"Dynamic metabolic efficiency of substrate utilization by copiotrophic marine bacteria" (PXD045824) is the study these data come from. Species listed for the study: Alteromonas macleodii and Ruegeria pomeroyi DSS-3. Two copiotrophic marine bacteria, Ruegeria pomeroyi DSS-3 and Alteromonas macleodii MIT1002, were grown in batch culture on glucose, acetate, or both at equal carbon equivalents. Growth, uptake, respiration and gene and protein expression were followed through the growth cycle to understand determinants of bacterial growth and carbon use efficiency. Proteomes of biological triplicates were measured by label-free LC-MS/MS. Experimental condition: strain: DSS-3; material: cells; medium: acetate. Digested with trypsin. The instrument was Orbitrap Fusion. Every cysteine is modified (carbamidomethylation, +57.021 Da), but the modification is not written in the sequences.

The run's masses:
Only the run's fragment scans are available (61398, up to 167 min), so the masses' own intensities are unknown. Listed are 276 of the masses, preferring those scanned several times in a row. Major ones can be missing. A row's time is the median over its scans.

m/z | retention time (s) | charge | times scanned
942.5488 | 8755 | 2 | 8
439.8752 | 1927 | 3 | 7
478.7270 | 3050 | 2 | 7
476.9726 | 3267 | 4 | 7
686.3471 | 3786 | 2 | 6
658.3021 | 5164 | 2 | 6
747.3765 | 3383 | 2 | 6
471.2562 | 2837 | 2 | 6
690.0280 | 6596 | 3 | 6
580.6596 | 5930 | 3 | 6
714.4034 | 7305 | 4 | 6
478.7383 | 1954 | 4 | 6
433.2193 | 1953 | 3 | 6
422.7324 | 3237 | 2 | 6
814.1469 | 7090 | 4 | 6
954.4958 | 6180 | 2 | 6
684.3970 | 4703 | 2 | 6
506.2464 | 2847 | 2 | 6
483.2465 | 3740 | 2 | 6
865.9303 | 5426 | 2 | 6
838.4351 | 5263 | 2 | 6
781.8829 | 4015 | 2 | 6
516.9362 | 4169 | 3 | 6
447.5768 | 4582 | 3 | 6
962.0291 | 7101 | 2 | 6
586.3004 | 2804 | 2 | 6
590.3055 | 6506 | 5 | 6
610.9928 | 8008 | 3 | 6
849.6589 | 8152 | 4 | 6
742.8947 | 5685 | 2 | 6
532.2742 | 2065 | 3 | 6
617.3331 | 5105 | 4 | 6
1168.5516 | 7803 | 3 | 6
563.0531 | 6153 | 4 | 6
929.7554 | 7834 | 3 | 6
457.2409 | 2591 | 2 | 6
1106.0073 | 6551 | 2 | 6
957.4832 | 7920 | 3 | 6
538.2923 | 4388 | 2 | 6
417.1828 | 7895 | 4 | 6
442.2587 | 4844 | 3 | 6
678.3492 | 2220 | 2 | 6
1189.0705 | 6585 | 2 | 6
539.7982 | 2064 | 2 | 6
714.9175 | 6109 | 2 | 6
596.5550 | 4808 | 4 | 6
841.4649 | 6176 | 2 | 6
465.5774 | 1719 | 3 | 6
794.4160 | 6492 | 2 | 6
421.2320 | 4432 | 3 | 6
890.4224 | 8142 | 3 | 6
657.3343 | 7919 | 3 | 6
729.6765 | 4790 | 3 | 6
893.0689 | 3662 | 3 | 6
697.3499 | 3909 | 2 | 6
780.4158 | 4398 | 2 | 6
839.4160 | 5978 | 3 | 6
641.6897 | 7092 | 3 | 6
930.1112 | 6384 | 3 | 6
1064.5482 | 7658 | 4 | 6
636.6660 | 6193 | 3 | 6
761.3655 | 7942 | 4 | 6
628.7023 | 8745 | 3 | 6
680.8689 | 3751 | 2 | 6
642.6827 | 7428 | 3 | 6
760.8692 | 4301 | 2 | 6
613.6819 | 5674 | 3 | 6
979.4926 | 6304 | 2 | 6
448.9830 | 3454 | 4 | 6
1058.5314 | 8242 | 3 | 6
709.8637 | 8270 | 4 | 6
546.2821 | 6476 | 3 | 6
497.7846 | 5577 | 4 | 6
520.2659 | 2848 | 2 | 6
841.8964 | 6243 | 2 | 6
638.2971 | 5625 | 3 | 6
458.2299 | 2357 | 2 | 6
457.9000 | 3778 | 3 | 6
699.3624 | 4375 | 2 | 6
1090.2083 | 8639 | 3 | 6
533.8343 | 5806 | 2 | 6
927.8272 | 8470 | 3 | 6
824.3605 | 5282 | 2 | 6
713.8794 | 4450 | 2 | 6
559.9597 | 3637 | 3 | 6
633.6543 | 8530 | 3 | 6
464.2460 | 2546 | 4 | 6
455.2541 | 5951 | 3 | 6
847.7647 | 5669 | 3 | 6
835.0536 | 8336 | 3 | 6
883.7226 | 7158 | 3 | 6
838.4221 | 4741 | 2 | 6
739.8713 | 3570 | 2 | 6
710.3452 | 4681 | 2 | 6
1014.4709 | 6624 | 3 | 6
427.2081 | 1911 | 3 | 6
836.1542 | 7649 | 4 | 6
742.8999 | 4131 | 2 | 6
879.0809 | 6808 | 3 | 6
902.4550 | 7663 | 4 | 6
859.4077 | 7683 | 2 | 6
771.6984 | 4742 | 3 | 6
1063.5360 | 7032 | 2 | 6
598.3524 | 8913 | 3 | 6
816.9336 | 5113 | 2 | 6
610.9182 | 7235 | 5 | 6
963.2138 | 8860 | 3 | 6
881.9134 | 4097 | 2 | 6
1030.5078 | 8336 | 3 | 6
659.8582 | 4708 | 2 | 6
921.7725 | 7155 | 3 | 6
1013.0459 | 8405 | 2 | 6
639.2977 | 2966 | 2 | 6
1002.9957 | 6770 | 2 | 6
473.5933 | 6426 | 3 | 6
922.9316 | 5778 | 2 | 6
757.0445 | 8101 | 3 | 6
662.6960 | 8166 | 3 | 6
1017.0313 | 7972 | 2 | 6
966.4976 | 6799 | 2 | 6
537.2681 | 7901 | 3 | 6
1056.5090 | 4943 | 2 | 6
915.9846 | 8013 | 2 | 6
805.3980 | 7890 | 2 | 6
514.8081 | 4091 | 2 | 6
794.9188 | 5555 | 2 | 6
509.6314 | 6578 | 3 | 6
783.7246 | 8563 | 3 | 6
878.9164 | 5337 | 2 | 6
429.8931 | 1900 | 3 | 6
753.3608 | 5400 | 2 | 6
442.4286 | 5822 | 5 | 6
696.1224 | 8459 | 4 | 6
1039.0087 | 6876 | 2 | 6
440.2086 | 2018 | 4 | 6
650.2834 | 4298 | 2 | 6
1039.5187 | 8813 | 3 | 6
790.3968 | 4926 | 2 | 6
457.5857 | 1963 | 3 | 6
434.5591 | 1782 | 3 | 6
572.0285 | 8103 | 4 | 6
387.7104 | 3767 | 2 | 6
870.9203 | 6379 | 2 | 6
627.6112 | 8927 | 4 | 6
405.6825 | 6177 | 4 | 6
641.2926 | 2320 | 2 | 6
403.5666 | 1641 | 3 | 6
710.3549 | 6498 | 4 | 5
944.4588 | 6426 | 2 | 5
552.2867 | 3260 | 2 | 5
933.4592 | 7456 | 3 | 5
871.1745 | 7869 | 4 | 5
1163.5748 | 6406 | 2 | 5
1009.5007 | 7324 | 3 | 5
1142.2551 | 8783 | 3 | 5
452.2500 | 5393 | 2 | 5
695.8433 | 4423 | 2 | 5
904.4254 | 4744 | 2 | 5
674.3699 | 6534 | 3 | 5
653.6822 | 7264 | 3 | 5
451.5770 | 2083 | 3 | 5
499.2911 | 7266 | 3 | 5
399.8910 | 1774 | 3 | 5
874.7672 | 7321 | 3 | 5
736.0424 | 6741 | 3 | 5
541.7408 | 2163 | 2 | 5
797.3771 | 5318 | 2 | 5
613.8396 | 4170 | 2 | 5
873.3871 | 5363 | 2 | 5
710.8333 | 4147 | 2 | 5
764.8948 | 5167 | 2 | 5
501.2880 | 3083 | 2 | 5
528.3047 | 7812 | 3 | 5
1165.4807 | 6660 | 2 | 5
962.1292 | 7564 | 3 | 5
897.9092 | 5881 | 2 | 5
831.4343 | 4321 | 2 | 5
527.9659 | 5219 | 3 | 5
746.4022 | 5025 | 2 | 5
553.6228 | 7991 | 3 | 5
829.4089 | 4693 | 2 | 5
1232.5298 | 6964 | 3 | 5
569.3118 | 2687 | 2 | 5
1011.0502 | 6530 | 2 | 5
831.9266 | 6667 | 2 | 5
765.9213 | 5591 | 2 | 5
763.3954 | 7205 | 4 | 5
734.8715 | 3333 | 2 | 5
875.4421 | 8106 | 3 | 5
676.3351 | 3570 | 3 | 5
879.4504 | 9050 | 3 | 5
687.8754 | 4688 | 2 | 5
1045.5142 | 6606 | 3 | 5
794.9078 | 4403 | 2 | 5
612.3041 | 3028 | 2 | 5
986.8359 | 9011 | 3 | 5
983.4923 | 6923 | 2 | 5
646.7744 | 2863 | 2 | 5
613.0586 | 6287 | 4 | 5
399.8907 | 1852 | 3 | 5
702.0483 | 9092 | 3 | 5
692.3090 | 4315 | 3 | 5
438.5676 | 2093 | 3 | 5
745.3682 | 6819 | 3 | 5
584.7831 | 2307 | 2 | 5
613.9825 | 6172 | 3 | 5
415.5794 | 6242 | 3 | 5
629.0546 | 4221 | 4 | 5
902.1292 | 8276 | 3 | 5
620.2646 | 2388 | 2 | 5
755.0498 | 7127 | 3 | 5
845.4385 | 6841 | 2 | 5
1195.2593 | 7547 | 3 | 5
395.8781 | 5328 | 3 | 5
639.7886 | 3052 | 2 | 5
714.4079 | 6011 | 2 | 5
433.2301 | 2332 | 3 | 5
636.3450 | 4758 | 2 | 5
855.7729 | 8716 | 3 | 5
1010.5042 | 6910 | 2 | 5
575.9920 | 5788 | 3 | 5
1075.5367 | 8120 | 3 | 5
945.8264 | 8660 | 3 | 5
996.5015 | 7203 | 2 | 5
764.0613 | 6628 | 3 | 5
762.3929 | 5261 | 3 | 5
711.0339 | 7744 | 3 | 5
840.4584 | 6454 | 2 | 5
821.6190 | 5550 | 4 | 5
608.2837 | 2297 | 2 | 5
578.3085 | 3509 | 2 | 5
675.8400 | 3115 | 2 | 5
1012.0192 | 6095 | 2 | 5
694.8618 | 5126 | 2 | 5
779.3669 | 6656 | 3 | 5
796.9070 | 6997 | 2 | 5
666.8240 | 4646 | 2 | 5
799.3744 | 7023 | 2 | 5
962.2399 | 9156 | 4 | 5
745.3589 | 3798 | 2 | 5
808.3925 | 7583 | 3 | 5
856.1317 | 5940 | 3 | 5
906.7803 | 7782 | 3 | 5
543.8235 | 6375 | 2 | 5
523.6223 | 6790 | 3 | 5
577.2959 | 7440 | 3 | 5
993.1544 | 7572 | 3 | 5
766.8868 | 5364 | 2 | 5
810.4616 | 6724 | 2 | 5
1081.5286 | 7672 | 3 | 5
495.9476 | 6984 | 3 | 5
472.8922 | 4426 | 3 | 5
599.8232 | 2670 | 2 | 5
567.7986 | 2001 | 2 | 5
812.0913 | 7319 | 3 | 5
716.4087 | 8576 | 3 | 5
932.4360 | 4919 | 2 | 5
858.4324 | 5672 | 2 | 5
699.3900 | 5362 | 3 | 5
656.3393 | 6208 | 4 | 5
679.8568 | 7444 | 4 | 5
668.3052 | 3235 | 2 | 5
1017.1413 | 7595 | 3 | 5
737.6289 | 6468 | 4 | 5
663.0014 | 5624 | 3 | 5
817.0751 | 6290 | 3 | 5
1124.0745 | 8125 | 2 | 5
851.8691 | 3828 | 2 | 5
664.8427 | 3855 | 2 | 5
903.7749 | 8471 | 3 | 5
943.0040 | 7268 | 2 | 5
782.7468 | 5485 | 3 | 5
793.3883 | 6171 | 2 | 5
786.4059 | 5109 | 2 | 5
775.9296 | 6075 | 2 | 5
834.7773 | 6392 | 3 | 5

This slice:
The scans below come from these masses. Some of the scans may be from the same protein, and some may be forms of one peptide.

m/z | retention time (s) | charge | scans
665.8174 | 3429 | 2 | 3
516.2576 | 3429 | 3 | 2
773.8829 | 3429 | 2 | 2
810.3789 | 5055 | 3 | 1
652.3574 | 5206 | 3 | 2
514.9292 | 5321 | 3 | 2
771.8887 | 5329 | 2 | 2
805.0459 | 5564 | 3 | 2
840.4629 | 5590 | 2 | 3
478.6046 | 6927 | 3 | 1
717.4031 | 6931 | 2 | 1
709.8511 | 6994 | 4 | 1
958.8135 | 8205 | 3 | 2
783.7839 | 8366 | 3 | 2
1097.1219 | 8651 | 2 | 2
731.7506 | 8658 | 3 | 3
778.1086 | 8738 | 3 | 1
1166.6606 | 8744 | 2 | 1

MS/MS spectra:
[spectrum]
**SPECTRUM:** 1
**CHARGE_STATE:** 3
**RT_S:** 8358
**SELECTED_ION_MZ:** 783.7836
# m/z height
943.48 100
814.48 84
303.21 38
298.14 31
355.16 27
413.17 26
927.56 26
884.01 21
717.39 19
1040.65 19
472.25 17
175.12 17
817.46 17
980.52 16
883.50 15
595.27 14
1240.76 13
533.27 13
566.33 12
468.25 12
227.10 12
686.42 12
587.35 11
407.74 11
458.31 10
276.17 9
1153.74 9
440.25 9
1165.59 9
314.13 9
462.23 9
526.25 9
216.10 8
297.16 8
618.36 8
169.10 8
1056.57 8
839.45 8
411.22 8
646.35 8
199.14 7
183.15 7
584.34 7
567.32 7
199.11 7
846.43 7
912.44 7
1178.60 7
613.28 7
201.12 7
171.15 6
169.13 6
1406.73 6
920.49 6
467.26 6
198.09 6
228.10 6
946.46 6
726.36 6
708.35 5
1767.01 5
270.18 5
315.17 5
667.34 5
Peak assignments: 175.12: y1 +R | 303.21: y2 +K | 618.36: y5 +LSD | 814.48: y7 +PV | 407.74: y7 2+ | 927.56: y8 +L | 1040.65: y9 +L | 1153.74: y10 +L | 1240.76: y11 +S | 883.50: y16 2+ | 216.10: b2 +QS | 315.17: b3 +V | 584.34: b6 +GLV | 198.09: b2-H2O | 297.16: b3-H2O | 298.14: b3-NH3 | 355.16: b4-NH3 | 467.26: b5-H2O | 468.25: b5-NH3 | 566.33: b6-H2O | 1178.60: b12-H2O | 169.10: int. PA | 201.12: int. LS | 270.18: int. VGL | 413.17: int. PAED | 526.25: int. PAEDL | 613.28: int. PAEDLS | 884.01: y16 2+ iso1
Plausible peptides:
1) QSVGLVPAEDLSLLLPVLSDKR 0.99

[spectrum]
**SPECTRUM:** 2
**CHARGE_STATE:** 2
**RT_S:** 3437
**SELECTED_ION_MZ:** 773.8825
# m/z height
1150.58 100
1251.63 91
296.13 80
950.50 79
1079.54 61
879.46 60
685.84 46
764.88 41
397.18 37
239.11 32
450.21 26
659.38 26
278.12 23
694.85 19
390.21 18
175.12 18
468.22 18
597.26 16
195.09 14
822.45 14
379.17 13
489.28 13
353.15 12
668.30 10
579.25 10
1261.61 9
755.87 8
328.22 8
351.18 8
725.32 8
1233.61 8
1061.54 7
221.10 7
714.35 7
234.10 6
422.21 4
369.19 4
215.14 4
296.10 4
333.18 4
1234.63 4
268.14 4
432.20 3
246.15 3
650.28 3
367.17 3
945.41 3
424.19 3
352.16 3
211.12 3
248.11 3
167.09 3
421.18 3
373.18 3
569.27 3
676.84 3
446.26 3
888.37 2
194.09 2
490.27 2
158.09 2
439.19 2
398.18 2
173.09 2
Peak assignments: 175.12: y1 +R | 246.15: y2 +A | 390.21: y4 +GS | 489.28: y5 +V | 659.38: y7 +GL | 822.45: y8 +Y | 879.46: y9 +G | 950.50: y10 +A | 1079.54: y11 +E | 1150.58: y12 +A | 1251.63: y13 +T | 694.85: y14 2+ +H | 296.13: b3 +TGH | 397.18: b4 +T | 468.22: b5 +A | 597.26: b6 +E | 668.30: b7 +A | 725.32: b8 +G | 945.41: b10 +YG | 158.09: y1-NH3 | 373.18: y4-NH3 | 1061.54: y11-H2O | 1233.61: y13-H2O | 685.84: y14-H2O 2+ | 714.35: y15-H2O 2+ | 278.12: b3-H2O | 379.17: b4-H2O | 450.21: b5-H2O | 579.25: b6-H2O | 650.28: b7-H2O | 268.14: a3 | 369.19: a4 | 569.27: a6 | 764.88: precursor-H2O 2+ | 167.09: int. GH-CO | 173.09: int. TA | 195.09: int. GH | 211.12: int. HT-CO | 221.10: int. HT-H2O | 239.11: int. HT | 367.17: int. GHTA | 439.19: int. HTAE
Plausible peptides:
1) TGHTAEAGYGLVGSAR 0.99

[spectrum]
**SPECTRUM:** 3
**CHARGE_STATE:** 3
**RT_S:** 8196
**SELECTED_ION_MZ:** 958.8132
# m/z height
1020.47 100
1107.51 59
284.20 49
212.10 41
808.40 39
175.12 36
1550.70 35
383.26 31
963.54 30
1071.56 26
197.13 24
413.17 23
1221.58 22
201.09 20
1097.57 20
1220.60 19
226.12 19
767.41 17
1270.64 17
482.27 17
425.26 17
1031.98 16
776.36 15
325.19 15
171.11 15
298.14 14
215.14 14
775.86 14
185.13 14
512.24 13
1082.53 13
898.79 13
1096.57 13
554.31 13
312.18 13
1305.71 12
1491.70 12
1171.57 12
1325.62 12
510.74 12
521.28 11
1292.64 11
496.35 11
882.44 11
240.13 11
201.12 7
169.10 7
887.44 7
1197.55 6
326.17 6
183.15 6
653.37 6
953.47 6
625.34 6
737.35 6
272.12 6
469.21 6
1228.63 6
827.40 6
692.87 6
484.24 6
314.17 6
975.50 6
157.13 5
Peak assignments: 175.12: y1 +R | 521.28: y5 | 808.40: y8 +GTE | 1020.47: y10 +PD | 510.74: y10 2+ | 1107.51: y11 +S | 1220.60: y12 +L | 1491.70: y15 +AEA | 171.11: b2 +GI | 284.20: b3 +I | 383.26: b4 +V | 496.35: b5 +L | 1171.57: b12 | 1270.64: b13 +V | 737.35: y15-H2O 2+ | 1082.53: b11-H2O | 157.13: int. IA-CO | 185.13: int. IA | 201.09: int. AE | 201.12: int. LS | 272.12: int. AEA | 314.17: int. IAE
Plausible peptides:
1) GIIVLSGNDACAVIAEALSPDGTEAGFAR 0.90
Probably co-isolated: LTAPLDEMEIKPSPQFIDALTDDLNTPGAIAELHR (4+), giving 215.14: b2 | 312.18: y2 | 425.26: y3 | 554.31: y4 | 625.34: y5 | 963.54: y9

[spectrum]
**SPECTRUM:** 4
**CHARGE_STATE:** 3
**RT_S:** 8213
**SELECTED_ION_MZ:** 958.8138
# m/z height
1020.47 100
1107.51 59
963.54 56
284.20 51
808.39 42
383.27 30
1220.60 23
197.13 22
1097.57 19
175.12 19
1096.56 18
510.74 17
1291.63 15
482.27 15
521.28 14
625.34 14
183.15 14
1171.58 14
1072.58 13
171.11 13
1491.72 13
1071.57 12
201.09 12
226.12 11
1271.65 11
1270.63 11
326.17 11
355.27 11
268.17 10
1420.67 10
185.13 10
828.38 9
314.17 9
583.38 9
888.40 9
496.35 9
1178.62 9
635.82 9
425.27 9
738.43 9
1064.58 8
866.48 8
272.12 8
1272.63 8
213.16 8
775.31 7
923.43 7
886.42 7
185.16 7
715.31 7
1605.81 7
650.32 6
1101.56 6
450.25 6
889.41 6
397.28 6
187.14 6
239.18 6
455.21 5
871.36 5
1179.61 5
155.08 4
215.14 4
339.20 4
Same precursor as scan 3 and at about the same time. Recurring here: that scan's y1, y5, y8, y10, y10 2+, y11, y12 and y15.
Peak assignments: 175.12: y1 +R | 450.25: y4 +GFA | 521.28: y5 +A | 650.32: y6 +E | 808.39: y8 +GT | 923.43: y9 +D | 1020.47: y10 +P | 510.74: y10 2+ | 1107.51: y11 +S | 1220.60: y12 +L | 1291.63: y13 +A | 1420.67: y14 +E | 1491.72: y15 +A | 171.11: b2 +GI | 284.20: b3 +I | 383.27: b4 +V | 496.35: b5 +L | 583.38: b6 +S | 1171.58: b12 | 1270.63: b13 +V | 355.27: a4 | 185.13: int. IA | 185.16: int. IV-CO | 201.09: int. AE | 213.16: int. IV | 272.12: int. AEA | 314.17: int. IAE
Plausible peptides:
1) GIIVLSGNDACAVIAEALSPDGTEAGFAR 0.99
Probably co-isolated: LTAPLDEMEIKPSPQFIDALTDDLNTPGAIAELHR (4+), giving 215.14: b2 | 625.34: y5 | 738.43: y6 | 866.48: y8 | 963.54: y9 | 1178.62: y11

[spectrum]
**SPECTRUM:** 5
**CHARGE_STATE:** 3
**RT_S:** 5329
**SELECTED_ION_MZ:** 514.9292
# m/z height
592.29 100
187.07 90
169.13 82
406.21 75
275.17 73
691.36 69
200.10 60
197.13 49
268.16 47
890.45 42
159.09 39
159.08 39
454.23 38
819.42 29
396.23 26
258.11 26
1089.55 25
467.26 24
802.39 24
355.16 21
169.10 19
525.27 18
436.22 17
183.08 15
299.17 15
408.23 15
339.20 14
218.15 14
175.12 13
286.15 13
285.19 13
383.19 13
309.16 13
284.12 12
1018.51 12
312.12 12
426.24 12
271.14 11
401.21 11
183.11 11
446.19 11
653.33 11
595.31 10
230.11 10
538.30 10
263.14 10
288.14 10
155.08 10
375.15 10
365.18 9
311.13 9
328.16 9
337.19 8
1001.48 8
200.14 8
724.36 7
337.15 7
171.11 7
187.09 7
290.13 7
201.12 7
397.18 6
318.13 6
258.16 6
Peak assignments: 218.15: y2 +AK | 275.17: y3 +G | 406.21: y4 +M | 592.29: y5 +W | 691.36: y6 +V | 819.42: y7 +Q | 890.45: y8 +A | 1018.51: y9 +Q | 1089.55: y10 +A | 187.07: b2 +AD | 258.11: b3 +A | 355.16: b4 +P | 454.23: b5 +V | 525.27: b6 +A | 653.33: b7 +Q | 724.36: b8 +A | 200.14: y2-H2O | 201.12: y2-NH3 | 288.14: y5-NH3 2+ | 802.39: y7-NH3 | 1001.48: y9-NH3 | 337.15: b4-H2O | 436.22: b5-H2O | 159.08: a2 | 230.11: a3 | 169.10: int. AP | 169.13: int. PV-CO | 171.11: int. VA | 197.13: int. PV | 200.10: int. AQ | 258.16: int. VW-CO | 268.16: int. APV | 271.14: int. AQA | 284.12: int. DAP | 286.15: int. VW | 290.13: int. WM-CO | 299.17: int. VAQ | 318.13: int. WM | 328.16: int. QAQ | 339.20: int. APVA | 375.15: int. WMG | 383.19: int. DAPV | 396.23: int. PVAQ | 446.19: int. WMGA | 467.26: int. PVAQA | 595.31: int. PVAQAQ | 159.09: immonium W
Plausible peptides:
1) ADAPVAQAQVWMGAK 0.99

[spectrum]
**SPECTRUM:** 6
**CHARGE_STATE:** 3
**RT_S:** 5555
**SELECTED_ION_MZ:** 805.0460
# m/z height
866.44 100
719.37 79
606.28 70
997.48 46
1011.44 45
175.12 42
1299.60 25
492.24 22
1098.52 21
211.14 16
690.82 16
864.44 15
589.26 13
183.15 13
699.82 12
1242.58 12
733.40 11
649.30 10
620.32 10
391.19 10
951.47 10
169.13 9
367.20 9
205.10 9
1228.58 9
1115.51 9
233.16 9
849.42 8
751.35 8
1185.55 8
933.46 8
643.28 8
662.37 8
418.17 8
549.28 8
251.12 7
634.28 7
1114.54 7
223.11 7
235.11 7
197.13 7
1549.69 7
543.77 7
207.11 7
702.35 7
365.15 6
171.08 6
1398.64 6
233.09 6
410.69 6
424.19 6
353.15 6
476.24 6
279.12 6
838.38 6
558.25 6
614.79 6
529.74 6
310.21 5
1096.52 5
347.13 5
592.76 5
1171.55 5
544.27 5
Peak assignments: 175.12: y1 +R | 391.19: y3 +TD | 492.24: y4 +T | 606.28: y5 +N | 719.37: y6 +L | 866.44: y7 +F | 997.48: y8 +M | 1098.52: y9 +T | 1185.55: y10 +S | 1242.58: y11 +G | 1299.60: y12 +G | 1549.69: y14 +SY | 211.14: b2 +LP | 310.21: b3 +V | 662.37: b6 +SQH | 733.40: b7 +A | 367.20: b7 2+ | 864.44: b8 +M | 951.47: b9 +S | 476.24: b9 2+ | 1114.54: b10 +Y | 1171.55: b11 +G | 1228.58: b12 +G | 614.79: b12 2+ | 589.26: y5-NH3 | 702.35: y6-NH3 | 849.42: y7-NH3 | 933.46: b9-H2O | 1096.52: b10-H2O | 649.30: b13-H2O 2+ | 1398.64: b14-H2O | 699.82: b14-H2O 2+ | 183.15: a2 | 169.13: int. PV-CO | 197.13: int. PV | 205.10: int. TM-CO | 233.09: int. TM | 251.12: int. MF-CO | 279.12: int. MF | 353.15: int. SQH | 365.15: int. SYGG | 549.28: int. PVSQH | 620.32: int. PVSQHA
Plausible peptides:
1) LPVSQHAMSYGGSTMFLNTTDR 0.99

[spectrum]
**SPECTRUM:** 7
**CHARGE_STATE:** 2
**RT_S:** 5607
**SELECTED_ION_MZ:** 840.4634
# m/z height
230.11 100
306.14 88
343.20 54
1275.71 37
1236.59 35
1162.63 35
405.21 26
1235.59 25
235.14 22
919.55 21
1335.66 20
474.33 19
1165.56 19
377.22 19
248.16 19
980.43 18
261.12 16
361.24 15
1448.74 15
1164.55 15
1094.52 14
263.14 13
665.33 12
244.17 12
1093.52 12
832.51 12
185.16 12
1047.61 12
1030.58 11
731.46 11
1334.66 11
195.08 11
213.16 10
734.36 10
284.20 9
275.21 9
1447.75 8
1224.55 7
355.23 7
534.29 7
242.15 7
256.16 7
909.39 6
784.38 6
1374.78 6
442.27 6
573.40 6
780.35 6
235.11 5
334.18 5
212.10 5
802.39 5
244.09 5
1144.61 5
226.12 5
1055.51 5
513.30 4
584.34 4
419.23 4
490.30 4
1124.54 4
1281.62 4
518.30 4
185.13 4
Peak assignments: 248.16: y2 +TK | 361.24: y3 +L | 474.33: y4 +L | 573.40: y5 +V | 731.46: y7 +GT | 832.51: y8 +T | 919.55: y9 +S | 1047.61: y10 +Q | 1162.63: y11 +D | 1275.71: y12 +L | 1374.78: y13 +V | 306.14: b3 +AAY | 405.21: b4 +V | 518.30: b5 +L | 1030.58: y10-NH3 | 1144.61: y11-H2O | 377.22: a4 | 490.30: a5 | 334.18: int. AYV
Plausible peptides:
1) AAYVLDQSTGTVLLTK 0.99
Probably co-isolated: TQLVAALAEDMGSDKK (2+), giving 230.11: b2 | 275.21: y2 | 343.20: b3 | 513.30: b5 | 534.29: y5 | 584.34: b6 | 665.33: y6 | 780.35: y7 | 909.39: y8 | 980.43: y9 | 1093.52: y10 | 1164.55: y11 | 1235.59: y12 | 1334.66: y13 | 1447.75: y14

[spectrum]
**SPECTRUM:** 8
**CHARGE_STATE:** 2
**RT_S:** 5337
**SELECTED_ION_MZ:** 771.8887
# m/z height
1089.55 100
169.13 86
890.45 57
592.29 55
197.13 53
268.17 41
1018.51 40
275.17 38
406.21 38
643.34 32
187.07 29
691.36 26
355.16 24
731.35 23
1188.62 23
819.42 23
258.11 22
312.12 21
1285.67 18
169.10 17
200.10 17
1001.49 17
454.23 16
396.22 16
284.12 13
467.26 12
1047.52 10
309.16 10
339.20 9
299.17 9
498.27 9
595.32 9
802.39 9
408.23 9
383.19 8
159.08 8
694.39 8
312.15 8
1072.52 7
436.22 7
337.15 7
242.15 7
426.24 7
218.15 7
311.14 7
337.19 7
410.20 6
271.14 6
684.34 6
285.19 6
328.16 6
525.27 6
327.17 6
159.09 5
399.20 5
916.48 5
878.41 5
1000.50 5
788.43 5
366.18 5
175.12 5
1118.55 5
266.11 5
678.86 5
The same neutral mass as scan 5, at another charge and at about the same time. Shared peaks include that scan's y3, y4, y5, y6, y7, y8, y9 and y10.
Peak assignments: 218.15: y2 +AK | 275.17: y3 +G | 406.21: y4 +M | 592.29: y5 +W | 691.36: y6 +V | 819.42: y7 +Q | 890.45: y8 +A | 1018.51: y9 +Q | 1089.55: y10 +A | 1188.62: y11 +V | 1285.67: y12 +P | 643.34: y12 2+ | 678.86: y13 2+ +A | 187.07: b2 +AD | 258.11: b3 +A | 355.16: b4 +P | 454.23: b5 +V | 525.27: b6 +A | 802.39: y7-NH3 | 1001.49: y9-NH3 | 1072.52: y10-NH3 | 337.15: b4-H2O | 436.22: b5-H2O | 159.08: a2 | 327.17: a4 | 169.10: int. AP | 169.13: int. PV-CO | 197.13: int. PV | 200.10: int. AQ | 268.17: int. APV | 271.14: int. AQA | 284.12: int. DAP | 299.17: int. VAQ | 328.16: int. QAQ | 339.20: int. APVA | 383.19: int. DAPV | 396.22: int. PVAQ | 399.20: int. AQAQ | 467.26: int. PVAQA | 595.32: int. PVAQAQ | 159.09: immonium W
Plausible peptides:
1) ADAPVAQAQVWMGAK 0.99

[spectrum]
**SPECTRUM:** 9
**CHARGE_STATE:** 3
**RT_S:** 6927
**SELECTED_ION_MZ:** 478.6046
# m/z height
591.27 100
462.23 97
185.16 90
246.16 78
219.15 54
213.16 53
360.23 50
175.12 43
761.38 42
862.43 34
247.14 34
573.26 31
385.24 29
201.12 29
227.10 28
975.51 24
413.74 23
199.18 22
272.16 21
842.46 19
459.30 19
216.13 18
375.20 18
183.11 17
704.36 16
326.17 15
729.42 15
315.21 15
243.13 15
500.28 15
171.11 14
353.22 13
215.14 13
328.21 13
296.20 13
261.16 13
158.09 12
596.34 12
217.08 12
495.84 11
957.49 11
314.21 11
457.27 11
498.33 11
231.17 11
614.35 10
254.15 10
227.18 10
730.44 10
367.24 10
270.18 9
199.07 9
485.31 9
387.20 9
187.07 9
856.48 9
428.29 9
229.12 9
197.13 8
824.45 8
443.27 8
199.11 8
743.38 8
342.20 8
Peak assignments: 175.12: y1 +R | 246.16: y2 +A | 375.20: y3 +E | 462.23: y4 +S | 591.27: y5 +E | 704.36: y6 +L | 761.38: y7 +G | 862.43: y8 +T | 975.51: y9 +L | 213.16: b2 +VI | 360.23: b3 +F | 459.30: b4 +V | 158.09: y1-NH3 | 573.26: y5-H2O | 957.49: y9-H2O | 185.16: a2 | 171.11: int. GL | 197.13: int. LT-H2O | 199.07: int. ES-H2O | 215.14: int. LT | 217.08: int. ES | 219.15: int. FV-CO | 243.13: int. LE | 247.14: int. FV | 254.15: int. LTG-H2O | 261.16: int. IF | 272.16: int. LTG | 296.20: int. VLT-H2O | 314.21: int. VLT | 385.24: int. LTGL
Plausible peptides:
1) VIFVLTGLESEAR 0.99

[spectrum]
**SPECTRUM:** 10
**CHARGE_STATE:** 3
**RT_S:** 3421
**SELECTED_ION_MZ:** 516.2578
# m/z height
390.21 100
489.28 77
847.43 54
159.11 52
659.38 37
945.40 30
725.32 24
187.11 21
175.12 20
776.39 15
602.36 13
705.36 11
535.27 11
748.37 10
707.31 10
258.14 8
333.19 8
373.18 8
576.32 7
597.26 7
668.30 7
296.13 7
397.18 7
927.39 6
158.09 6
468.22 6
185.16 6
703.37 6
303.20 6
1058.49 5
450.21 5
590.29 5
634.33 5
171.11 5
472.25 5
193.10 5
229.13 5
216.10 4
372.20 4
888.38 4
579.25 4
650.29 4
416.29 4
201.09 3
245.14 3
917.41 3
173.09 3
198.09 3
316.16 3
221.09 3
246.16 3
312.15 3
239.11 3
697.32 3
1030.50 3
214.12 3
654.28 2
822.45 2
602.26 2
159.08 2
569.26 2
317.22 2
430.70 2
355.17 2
Same neutral mass as scan 2, at another charge and at about the same time. Shared peaks include scan 2's b8, b10, y1, y2, y4, y5, y7 and y8.
Peak assignments: 175.12: y1 +R | 246.16: y2 +A | 333.19: y3 +S | 390.21: y4 +G | 489.28: y5 +V | 245.14: y5 2+ | 602.36: y6 +L | 659.38: y7 +G | 822.45: y8 +Y | 159.08: b2 +TG | 296.13: b3 +H | 397.18: b4 +T | 468.22: b5 +A | 597.26: b6 +E | 668.30: b7 +A | 725.32: b8 +G | 888.38: b9 +Y | 945.40: b10 +G | 1058.49: b11 +L | 158.09: y1-NH3 | 229.13: y2-NH3 | 316.16: y3-NH3 | 372.20: y4-H2O | 373.18: y4-NH3 | 472.25: y5-NH3 | 450.21: b5-H2O | 579.25: b6-H2O | 650.29: b7-H2O | 707.31: b8-H2O | 927.39: b10-H2O | 569.26: a6 | 697.32: a8 | 917.41: a10 | 171.11: int. GL | 173.09: int. TA | 198.09: int. GSA-H2O | 201.09: int. AE | 216.10: int. GSA | 239.11: int. HT
Plausible peptides:
1) TGHTAEAGYGLVGSAR 0.99

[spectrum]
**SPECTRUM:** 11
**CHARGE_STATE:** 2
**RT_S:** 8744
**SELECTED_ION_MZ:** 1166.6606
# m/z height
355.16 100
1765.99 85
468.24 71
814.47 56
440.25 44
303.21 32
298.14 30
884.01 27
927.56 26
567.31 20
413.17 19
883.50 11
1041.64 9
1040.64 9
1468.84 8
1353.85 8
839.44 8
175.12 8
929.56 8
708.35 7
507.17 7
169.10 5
Compared with scan 1, the neutral mass is about 17.02 Da lighter. Shared peaks include scan 1's y1, y2, y7, y8, y9 and y16 2+. Shifted by that mass: that scan's b3 to 298.14, b6 to 567.31.
Peak assignments: 175.12: y1 +R | 303.21: y2 +K | 814.47: y7 | 927.56: y8 +L | 1040.64: y9 +L | 1353.85: y12 +LSL | 1765.99: y16 | 883.50: y16 2+ | 298.14: b3 +[-17.0265]-QSV | 355.16: b4 +G | 468.24: b5 +L | 567.31: b6 +V | 440.25: a5 | 169.10: int. PA | 413.17: int. PAED | 1041.64: y9 iso1
Plausible peptides:
1) [-17.0265]-QSVGLVPAEDLSLLLPVLSDKR 0.90

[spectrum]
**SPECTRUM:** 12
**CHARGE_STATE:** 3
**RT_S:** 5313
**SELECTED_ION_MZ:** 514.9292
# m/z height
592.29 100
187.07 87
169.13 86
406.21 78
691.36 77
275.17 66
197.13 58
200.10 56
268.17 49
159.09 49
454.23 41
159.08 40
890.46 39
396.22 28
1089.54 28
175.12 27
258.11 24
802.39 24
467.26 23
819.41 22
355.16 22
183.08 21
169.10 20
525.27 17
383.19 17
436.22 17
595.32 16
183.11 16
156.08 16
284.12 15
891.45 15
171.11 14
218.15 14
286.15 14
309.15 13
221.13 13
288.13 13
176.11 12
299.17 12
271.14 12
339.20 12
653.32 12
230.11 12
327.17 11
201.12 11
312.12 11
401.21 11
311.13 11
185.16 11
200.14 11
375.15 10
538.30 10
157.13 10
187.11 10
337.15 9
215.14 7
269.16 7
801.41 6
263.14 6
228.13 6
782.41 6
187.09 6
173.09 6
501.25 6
Same precursor as scan 5 and at about the same time. The peaks in common include scan 5's y2, y3, y4, y5, y6, y7, y8 and y10.
Peak assignments: 218.15: y2 +AK | 275.17: y3 +G | 406.21: y4 +M | 592.29: y5 +W | 691.36: y6 +V | 819.41: y7 +Q | 890.46: y8 +A | 1089.54: y10 +AQ | 187.07: b2 +AD | 258.11: b3 +A | 355.16: b4 +P | 454.23: b5 +V | 525.27: b6 +A | 200.14: y2-H2O | 201.12: y2-NH3 | 288.13: y5-NH3 2+ | 802.39: y7-NH3 | 337.15: b4-H2O | 436.22: b5-H2O | 159.08: a2 | 230.11: a3 | 327.17: a4 | 169.10: int. AP | 169.13: int. PV-CO | 171.11: int. VA | 197.13: int. PV | 200.10: int. AQ | 228.13: int. QV | 268.17: int. APV | 271.14: int. AQA | 284.12: int. DAP | 286.15: int. VW | 299.17: int. VAQ | 339.20: int. APVA | 375.15: int. WMG | 383.19: int. DAPV | 396.22: int. PVAQ | 467.26: int. PVAQA | 595.32: int. PVAQAQ | 159.09: immonium W
Plausible peptides:
1) ADAPVAQAQVWMGAK 0.99

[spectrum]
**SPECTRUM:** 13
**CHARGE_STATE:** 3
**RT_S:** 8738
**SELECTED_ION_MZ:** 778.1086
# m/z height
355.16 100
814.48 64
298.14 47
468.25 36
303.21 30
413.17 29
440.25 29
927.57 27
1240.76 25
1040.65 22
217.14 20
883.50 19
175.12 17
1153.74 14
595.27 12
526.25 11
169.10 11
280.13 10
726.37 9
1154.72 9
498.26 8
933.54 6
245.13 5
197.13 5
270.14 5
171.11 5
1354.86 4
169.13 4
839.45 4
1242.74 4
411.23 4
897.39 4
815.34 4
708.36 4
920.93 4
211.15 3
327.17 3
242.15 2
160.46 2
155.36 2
The same neutral mass as scan 11, at another charge and at about the same time. Shared peaks include scan 11's b4, b5, y1, y2, y7, y8, y9 and y16 2+.
Peak assignments: 175.12: y1 +R | 303.21: y2 +K | 814.48: y7 | 927.57: y8 +L | 1040.65: y9 +L | 1153.74: y10 +L | 1240.76: y11 +S | 883.50: y16 2+ | 298.14: b3 +[-17.0265]-QSV | 355.16: b4 +G | 468.25: b5 +L | 280.13: b3-H2O | 270.14: a3 | 327.17: a4 | 440.25: a5 | 169.10: int. PA | 169.13: int. VP-CO | 171.11: int. GL | 197.13: int. VP | 211.15: int. LP | 413.17: int. PAED | 526.25: int. PAEDL
Plausible peptides:
1) [-17.0265]-QSVGLVPAEDLSLLLPVLSDKR 0.99

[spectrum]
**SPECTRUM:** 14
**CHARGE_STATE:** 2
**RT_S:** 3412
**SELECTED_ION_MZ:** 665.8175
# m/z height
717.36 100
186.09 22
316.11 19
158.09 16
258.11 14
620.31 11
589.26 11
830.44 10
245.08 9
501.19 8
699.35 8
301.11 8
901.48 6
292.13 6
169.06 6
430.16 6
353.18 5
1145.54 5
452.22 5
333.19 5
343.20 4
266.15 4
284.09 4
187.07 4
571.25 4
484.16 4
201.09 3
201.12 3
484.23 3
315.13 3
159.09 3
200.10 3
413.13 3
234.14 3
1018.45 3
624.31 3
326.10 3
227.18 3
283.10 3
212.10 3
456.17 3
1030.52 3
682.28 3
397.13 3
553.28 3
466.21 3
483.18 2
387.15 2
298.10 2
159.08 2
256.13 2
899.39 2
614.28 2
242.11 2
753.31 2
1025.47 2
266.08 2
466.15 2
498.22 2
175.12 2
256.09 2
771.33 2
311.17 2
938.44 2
Peak assignments: 234.14: y2 +SK | 452.22: y4 +SM | 620.31: y6 +PA | 717.36: y7 +P | 830.44: y8 +L | 901.48: y9 +A | 1030.52: y10 +E | 1145.54: y11 +D | 186.09: b2 +NA | 301.11: b3 +D | 430.16: b4 +E | 501.19: b5 +A | 614.28: b6 +L | 699.35: y7-H2O | 169.06: b2-NH3 | 283.10: b3-H2O | 284.09: b3-NH3 | 413.13: b4-NH3 | 484.16: b5-NH3 | 158.09: a2 | 159.08: int. AS | 201.09: int. EA | 245.08: int. DE | 256.13: int. PAS | 266.15: int. PPA | 298.10: int. ADE-H2O | 316.11: int. ADE | 353.18: int. PPAS | 387.15: int. ADEA | 571.25: int. PPASMS
Plausible peptides:
1) NADEALPPASMSK 0.99
Probably co-isolated: ADHSTTSAQASDAQAGYWK (3+), giving 187.07: b2 | 333.19: y2 | 553.28: y4 | 624.31: y5 | 771.33: b8 | 899.39: b9 | 938.44: y8 | 1025.47: y9

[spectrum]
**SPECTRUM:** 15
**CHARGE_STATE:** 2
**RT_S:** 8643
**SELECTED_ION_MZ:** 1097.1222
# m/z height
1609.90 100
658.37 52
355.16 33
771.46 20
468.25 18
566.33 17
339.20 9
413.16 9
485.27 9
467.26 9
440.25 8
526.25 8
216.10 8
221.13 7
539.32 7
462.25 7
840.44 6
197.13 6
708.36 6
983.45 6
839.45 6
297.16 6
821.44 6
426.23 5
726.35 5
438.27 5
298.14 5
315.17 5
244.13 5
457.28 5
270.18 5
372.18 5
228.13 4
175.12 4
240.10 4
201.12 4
Compared with scan 1, the neutral mass is about 156.10 Da lighter. Recurring here: that scan's b2 and b3. Shifted by that mass: scan 1's y5 to 462.25 (y4 here), y7 to 658.37 (y6 here), y8 to 771.46 (y7 here).
Peak assignments: 462.25: y4 | 658.37: y6 +PV | 771.46: y7 +L | 1609.90: y15 | 216.10: b2 +QS | 315.17: b3 +V | 372.18: b4 +G | 485.27: b5 +L | 244.13: y2-H2O | 297.16: b3-H2O | 298.14: b3-NH3 | 355.16: b4-NH3 | 467.26: b5-H2O | 468.25: b5-NH3 | 566.33: b6-H2O | 457.28: a5 | 197.13: int. VP | 201.12: int. LS | 270.18: int. VGL | 413.16: int. PAED | 526.25: int. PAEDL
Plausible peptides:
1) QSVGLVPAEDLSLLLPVLSDK 0.90

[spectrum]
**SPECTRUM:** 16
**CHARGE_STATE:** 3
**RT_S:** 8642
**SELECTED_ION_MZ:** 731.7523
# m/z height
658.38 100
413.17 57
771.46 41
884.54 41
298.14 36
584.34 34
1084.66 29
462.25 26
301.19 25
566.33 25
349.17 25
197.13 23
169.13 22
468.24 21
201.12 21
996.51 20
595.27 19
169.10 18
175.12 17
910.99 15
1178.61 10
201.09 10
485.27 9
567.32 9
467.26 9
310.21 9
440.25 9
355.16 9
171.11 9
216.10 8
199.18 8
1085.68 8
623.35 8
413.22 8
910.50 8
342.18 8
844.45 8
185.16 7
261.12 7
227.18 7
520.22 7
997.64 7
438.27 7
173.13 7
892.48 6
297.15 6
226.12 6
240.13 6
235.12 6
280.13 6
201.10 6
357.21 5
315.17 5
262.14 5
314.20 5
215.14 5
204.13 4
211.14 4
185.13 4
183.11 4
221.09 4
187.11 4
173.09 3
Same neutral mass as scan 15, in a different charge state and at about the same time. The peaks in common include that scan's b2, b3, b5, y4, y6 and y7.
Peak assignments: 262.14: y2 +DK | 349.17: y3 +S | 462.25: y4 +L | 658.38: y6 +PV | 771.46: y7 +L | 884.54: y8 +L | 997.64: y9 +L | 1084.66: y10 +S | 216.10: b2 +QS | 315.17: b3 +V | 485.27: b5 +GL | 584.34: b6 +V | 996.51: b10 | 297.15: b3-H2O | 298.14: b3-NH3 | 355.16: b4-NH3 | 467.26: b5-H2O | 468.24: b5-NH3 | 566.33: b6-H2O | 567.32: b6-NH3 | 1178.61: b12-H2O | 169.10: int. PA | 169.13: int. VP-CO | 171.11: int. GL | 173.09: int. AE-CO | 173.13: int. LS-CO | 183.11: int. LS-H2O | 187.11: int. SV | 197.13: int. VP | 199.18: int. LL-CO | 201.09: int. AE | 201.12: int. LS | 211.14: int. LP | 227.18: int. LL | 310.21: int. LVP | 314.20: int. LSL | 357.21: int. SVGL | 413.17: int. PAED
Plausible peptides:
1) QSVGLVPAEDLSLLLPVLSDK 0.99

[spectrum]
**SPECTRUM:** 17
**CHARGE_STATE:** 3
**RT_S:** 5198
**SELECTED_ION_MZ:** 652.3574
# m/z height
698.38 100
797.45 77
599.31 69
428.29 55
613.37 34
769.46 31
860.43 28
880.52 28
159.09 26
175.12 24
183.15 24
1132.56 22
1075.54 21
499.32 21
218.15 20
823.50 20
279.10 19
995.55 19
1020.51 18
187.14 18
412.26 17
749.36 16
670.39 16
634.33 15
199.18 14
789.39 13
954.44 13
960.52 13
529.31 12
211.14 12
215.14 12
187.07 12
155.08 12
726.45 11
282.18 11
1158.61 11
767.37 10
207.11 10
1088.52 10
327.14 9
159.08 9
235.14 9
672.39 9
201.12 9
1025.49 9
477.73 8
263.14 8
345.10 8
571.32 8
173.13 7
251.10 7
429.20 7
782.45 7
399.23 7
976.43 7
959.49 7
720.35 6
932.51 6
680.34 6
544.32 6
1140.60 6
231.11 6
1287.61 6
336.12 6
Peak assignments: 218.15: y2 +AK | 428.29: y4 +PI | 499.32: y5 +A | 613.37: y6 +N | 726.45: y7 +I | 823.50: y8 +P | 412.26: y8 2+ | 880.52: y9 +G | 995.55: y10 +D | 1158.61: y11 +Y | 399.23: b3 +RIE | 599.31: b5 +AE | 698.38: b6 +V | 797.45: b7 +V | 960.52: b8 +Y | 1075.54: b9 +D | 1132.56: b10 +G | 201.12: y2-NH3 | 1140.60: y11-H2O | 670.39: a6 | 769.46: a7 | 155.08: int. GP | 183.15: int. PI-CO | 211.14: int. PI | 235.14: int. VY-CO | 251.10: int. YD-CO | 263.14: int. VY | 279.10: int. YD | 282.18: int. API | 336.12: int. YDG | 429.20: int. EAEV
Plausible peptides:
1) RIEAEVVYDGPINAPIAK 0.99

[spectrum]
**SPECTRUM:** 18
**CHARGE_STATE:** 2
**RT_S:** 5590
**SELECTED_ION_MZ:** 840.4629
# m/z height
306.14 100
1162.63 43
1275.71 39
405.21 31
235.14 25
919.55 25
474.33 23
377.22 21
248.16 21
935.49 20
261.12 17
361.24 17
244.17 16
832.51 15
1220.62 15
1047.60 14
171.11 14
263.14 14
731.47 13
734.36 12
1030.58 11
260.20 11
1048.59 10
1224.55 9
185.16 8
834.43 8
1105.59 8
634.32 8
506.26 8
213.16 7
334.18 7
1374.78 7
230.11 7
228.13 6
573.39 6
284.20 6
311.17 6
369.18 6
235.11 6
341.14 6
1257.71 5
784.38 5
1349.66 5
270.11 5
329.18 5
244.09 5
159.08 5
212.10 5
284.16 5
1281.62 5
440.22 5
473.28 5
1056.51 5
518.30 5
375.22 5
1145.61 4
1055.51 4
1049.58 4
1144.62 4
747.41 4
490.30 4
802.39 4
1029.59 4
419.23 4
Same precursor as scan 7 and at about the same time. Recurring here: scan 7's y5, y7, y8, y9, y10, y11, y12 and y13.
Peak assignments: 248.16: y2 +TK | 361.24: y3 +L | 474.33: y4 +L | 573.39: y5 +V | 731.47: y7 +GT | 832.51: y8 +T | 919.55: y9 +S | 1047.60: y10 +Q | 1162.63: y11 +D | 1275.71: y12 +L | 1374.78: y13 +V | 306.14: b3 +AAY | 405.21: b4 +V | 518.30: b5 +L | 1029.59: y10-H2O | 1030.58: y10-NH3 | 1144.62: y11-H2O | 1145.61: y11-NH3 | 1257.71: y12-H2O | 377.22: a4 | 490.30: a5 | 159.08: int. TG | 185.16: int. VL-CO | 213.16: int. VL | 235.11: int. AY | 235.14: int. YV-CO | 244.09: int. DQ | 263.14: int. YV | 334.18: int. AYV
Plausible peptides:
1) AAYVLDQSTGTVLLTK 0.99

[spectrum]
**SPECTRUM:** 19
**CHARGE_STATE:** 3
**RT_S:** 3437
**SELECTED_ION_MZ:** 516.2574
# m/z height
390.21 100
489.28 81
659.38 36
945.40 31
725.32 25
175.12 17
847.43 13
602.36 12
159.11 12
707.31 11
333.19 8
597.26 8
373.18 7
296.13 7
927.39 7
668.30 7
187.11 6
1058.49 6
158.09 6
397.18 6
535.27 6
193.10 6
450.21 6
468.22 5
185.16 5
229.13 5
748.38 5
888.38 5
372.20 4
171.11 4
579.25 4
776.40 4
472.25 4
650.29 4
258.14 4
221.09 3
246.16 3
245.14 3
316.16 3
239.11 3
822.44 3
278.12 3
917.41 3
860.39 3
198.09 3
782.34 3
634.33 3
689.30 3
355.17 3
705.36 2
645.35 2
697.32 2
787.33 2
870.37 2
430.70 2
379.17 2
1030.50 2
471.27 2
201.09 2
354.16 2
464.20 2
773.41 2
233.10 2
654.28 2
Same neutral mass as scan 2, at another charge and at about the same time. The peaks in common include scan 2's b8, b10, y1, y2, y4, y5, y7 and y8.
Peak assignments: 175.12: y1 +R | 246.16: y2 +A | 333.19: y3 +S | 390.21: y4 +G | 489.28: y5 +V | 245.14: y5 2+ | 602.36: y6 +L | 659.38: y7 +G | 822.44: y8 +Y | 296.13: b3 +TGH | 397.18: b4 +T | 468.22: b5 +A | 597.26: b6 +E | 668.30: b7 +A | 725.32: b8 +G | 888.38: b9 +Y | 945.40: b10 +G | 1058.49: b11 +L | 158.09: y1-NH3 | 229.13: y2-NH3 | 316.16: y3-NH3 | 372.20: y4-H2O | 373.18: y4-NH3 | 471.27: y5-H2O | 472.25: y5-NH3 | 278.12: b3-H2O | 379.17: b4-H2O | 450.21: b5-H2O | 579.25: b6-H2O | 650.29: b7-H2O | 707.31: b8-H2O | 354.16: b8-H2O 2+ | 870.37: b9-H2O | 927.39: b10-H2O | 464.20: b10-H2O 2+ | 697.32: a8 | 860.39: a9 | 917.41: a10 | 1030.50: a11 | 171.11: int. GL | 193.10: int. GY-CO | 201.09: int. AE | 221.09: int. GY | 239.11: int. HT
Plausible peptides:
1) TGHTAEAGYGLVGSAR 0.99

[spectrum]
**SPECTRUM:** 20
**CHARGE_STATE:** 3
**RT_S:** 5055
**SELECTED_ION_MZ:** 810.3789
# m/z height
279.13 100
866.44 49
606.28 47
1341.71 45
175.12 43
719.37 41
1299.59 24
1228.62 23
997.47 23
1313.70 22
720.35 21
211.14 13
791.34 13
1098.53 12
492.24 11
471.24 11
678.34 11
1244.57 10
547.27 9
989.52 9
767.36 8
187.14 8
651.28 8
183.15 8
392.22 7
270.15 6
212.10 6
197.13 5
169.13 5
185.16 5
Compared with scan 6, this peptide measures about 16.00 Da heavier. The peaks in common include scan 6's y1, y4, y5, y6, y7, y8, y9 and y12. Moved by the same mass: scan 6's b12 to 1244.57.
Peak assignments: 175.12: y1 +R | 492.24: y4 +TTD | 606.28: y5 +N | 719.37: y6 +L | 866.44: y7 +F | 997.47: y8 +M | 1098.53: y9 +T | 1299.59: y12 +GGS | 211.14: b2 +LP | 1244.57: b12 | 183.15: a2 | 169.13: int. PV-CO | 197.13: int. PV
Plausible peptides:
1) LPVSQHAM[+15.9949]SYGGSTMFLNTTDR 0.90

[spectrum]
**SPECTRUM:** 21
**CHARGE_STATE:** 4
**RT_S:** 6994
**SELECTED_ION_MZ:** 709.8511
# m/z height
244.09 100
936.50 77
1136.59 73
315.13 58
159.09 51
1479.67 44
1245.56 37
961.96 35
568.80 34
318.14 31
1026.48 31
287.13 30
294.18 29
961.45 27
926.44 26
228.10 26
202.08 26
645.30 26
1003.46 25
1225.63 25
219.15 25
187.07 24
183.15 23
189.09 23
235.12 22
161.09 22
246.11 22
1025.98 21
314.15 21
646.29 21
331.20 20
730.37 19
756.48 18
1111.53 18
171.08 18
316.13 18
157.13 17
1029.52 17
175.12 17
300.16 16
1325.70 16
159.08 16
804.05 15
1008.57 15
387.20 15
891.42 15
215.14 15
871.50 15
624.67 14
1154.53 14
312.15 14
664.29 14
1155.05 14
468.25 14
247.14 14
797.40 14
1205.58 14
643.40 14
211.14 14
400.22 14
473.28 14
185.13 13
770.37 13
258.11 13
Peak assignments: 175.12: y1 +R | 473.28: y4 +LAN | 756.48: y7 +LAV | 871.50: y8 +D | 1008.57: y9 +H | 1325.70: y12 +MSV | 936.50: y18 2+ | 624.67: y18 3+ | 189.09: b2 +ST | 171.08: b2-H2O | 318.14: b3-H2O | 161.09: a2 | 300.16: int. DLA | 316.13: int. NSN | 159.09: immonium W
Plausible peptides:
1) STFANSNGWPAAGHLMSVHDLAVLANR 0.90
Probably co-isolated: VFTGSDGVQVPLEDTISSFK (3+), giving 247.14: b2 | 294.18: y2 | 468.25: y4 | 797.40: y7 | 891.42: b9 | 926.44: y8 | 1136.59: y10

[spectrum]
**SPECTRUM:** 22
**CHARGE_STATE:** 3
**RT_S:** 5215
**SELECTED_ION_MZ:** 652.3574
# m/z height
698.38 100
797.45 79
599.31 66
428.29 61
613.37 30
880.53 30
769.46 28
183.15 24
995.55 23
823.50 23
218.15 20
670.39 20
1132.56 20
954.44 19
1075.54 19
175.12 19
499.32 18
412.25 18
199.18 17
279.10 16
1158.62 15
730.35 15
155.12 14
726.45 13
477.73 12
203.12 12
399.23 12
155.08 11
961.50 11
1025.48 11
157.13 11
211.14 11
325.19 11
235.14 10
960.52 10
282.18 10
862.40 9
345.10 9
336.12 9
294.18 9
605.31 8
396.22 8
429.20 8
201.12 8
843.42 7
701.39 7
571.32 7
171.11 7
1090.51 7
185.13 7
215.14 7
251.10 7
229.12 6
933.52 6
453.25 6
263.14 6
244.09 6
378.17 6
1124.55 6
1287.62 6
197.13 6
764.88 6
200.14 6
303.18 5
The same precursor as scan 17 and at about the same time. Recurring here: scan 17's y5, y6, y7, y8, y8 2+, y9, y10 and y11.
Peak assignments: 218.15: y2 +AK | 428.29: y4 +PI | 499.32: y5 +A | 613.37: y6 +N | 726.45: y7 +I | 823.50: y8 +P | 412.25: y8 2+ | 880.53: y9 +G | 995.55: y10 +D | 1158.62: y11 +Y | 399.23: b3 +RIE | 599.31: b5 +AE | 698.38: b6 +V | 797.45: b7 +V | 960.52: b8 +Y | 1075.54: b9 +D | 1132.56: b10 +G | 200.14: y2-H2O | 201.12: y2-NH3 | 453.25: b4-NH3 | 571.32: a5 | 670.39: a6 | 769.46: a7 | 155.08: int. GP | 157.13: int. IA-CO | 183.15: int. PI-CO | 185.13: int. IA | 211.14: int. PI | 229.12: int. EV | 235.14: int. VY-CO | 251.10: int. YD-CO | 263.14: int. VY | 279.10: int. YD | 282.18: int. API | 325.19: int. PIN | 336.12: int. YDG | 378.17: int. VYD | 396.22: int. PINA | 429.20: int. EAEV
Plausible peptides:
1) RIEAEVVYDGPINAPIAK 0.99

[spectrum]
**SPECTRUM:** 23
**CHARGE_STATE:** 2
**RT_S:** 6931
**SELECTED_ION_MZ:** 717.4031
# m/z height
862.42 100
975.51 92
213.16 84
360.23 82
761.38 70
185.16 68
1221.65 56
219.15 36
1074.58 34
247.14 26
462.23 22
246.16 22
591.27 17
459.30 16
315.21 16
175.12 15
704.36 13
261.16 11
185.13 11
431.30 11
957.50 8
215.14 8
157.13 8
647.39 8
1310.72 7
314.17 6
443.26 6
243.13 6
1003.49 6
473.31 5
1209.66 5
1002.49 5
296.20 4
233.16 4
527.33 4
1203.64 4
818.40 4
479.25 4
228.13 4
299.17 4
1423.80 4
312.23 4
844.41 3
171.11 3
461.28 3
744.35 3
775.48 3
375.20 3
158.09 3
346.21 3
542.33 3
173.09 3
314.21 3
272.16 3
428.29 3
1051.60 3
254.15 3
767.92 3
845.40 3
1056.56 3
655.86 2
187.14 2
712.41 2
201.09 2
The same neutral mass as scan 9, at another charge and at about the same time. Shared peaks include scan 9's y2, y3, y4, y5, y6, y7, y8 and y9.
Peak assignments: 175.12: y1 +R | 246.16: y2 +A | 375.20: y3 +E | 462.23: y4 +S | 591.27: y5 +E | 704.36: y6 +L | 761.38: y7 +G | 862.42: y8 +T | 975.51: y9 +L | 1074.58: y10 +V | 1221.65: y11 +F | 213.16: b2 +VI | 360.23: b3 +F | 459.30: b4 +V | 158.09: y1-NH3 | 744.35: y7-NH3 | 844.41: y8-H2O | 845.40: y8-NH3 | 957.50: y9-H2O | 479.25: y9-H2O 2+ | 1056.56: y10-H2O | 1203.64: y11-H2O | 185.16: a2 | 431.30: a4 | 171.11: int. GL | 173.09: int. EA-CO | 187.14: int. LT-CO | 201.09: int. EA | 215.14: int. LT | 219.15: int. FV-CO | 233.16: int. IF-CO | 243.13: int. LE | 247.14: int. FV | 254.15: int. LTG-H2O | 261.16: int. IF | 272.16: int. LTG | 296.20: int. VLT-H2O | 314.21: int. VLT | 461.28: int. FVLT | 473.31: int. IFVL
Plausible peptides:
1) VIFVLTGLESEAR 0.99

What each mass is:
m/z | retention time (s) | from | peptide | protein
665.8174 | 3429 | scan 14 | NADEALPPASMSK | serine-type D-Ala-D-Ala carboxypeptidase (Q5LPW0)
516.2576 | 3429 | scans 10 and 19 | TGHTAEAGYGLVGSAR | serine-type D-Ala-D-Ala carboxypeptidase (Q5LPW0)
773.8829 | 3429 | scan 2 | TGHTAEAGYGLVGSAR | serine-type D-Ala-D-Ala carboxypeptidase (Q5LPW0)
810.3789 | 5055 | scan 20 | LPVSQHAM[+15.9949]SYGGSTMFLNTTDR | serine-type D-Ala-D-Ala carboxypeptidase (Q5LPW0)
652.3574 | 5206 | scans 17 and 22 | RIEAEVVYDGPINAPIAK | serine-type D-Ala-D-Ala carboxypeptidase (Q5LPW0)
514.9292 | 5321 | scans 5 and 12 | ADAPVAQAQVWMGAK | serine-type D-Ala-D-Ala carboxypeptidase (Q5LPW0)
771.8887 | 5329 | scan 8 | ADAPVAQAQVWMGAK | serine-type D-Ala-D-Ala carboxypeptidase (Q5LPW0)
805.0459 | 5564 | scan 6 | LPVSQHAMSYGGSTMFLNTTDR | serine-type D-Ala-D-Ala carboxypeptidase (Q5LPW0)
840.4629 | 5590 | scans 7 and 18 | AAYVLDQSTGTVLLTK | serine-type D-Ala-D-Ala carboxypeptidase (Q5LPW0)
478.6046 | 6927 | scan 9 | VIFVLTGLESEAR | serine-type D-Ala-D-Ala carboxypeptidase (Q5LPW0)
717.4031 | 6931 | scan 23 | VIFVLTGLESEAR | serine-type D-Ala-D-Ala carboxypeptidase (Q5LPW0)
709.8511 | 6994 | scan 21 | STFANSNGWPAAGHLMSVHDLAVLANR | serine-type D-Ala-D-Ala carboxypeptidase (Q5LPW0)
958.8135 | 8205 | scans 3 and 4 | GIIVLSGNDACAVIAEALSPDGTEAGFAR | serine-type D-Ala-D-Ala carboxypeptidase (Q5LPW0)
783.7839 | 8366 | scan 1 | QSVGLVPAEDLSLLLPVLSDKR | serine-type D-Ala-D-Ala carboxypeptidase (Q5LPW0)
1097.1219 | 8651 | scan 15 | QSVGLVPAEDLSLLLPVLSDK | serine-type D-Ala-D-Ala carboxypeptidase (Q5LPW0)
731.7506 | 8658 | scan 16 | QSVGLVPAEDLSLLLPVLSDK | serine-type D-Ala-D-Ala carboxypeptidase (Q5LPW0)
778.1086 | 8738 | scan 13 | [-17.0265]-QSVGLVPAEDLSLLLPVLSDKR | serine-type D-Ala-D-Ala carboxypeptidase (Q5LPW0)
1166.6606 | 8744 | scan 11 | [-17.0265]-QSVGLVPAEDLSLLLPVLSDKR | serine-type D-Ala-D-Ala carboxypeptidase (Q5LPW0)

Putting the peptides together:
- Scans 1, 2, 3, 4, 5, 6, 7, 8, 9, 10, 11, 12, 13, 14, 15, 16, 17, 18, 19, 20, 21, 22 and 23: 11 peptides of serine-type D-Ala-D-Ala carboxypeptidase (SPO2739, Q5LPW0). These scans cover residues 30-58, 80-101, 110-138, 152-178, 223-238, 244-256 and 280-333 of its 388 residues.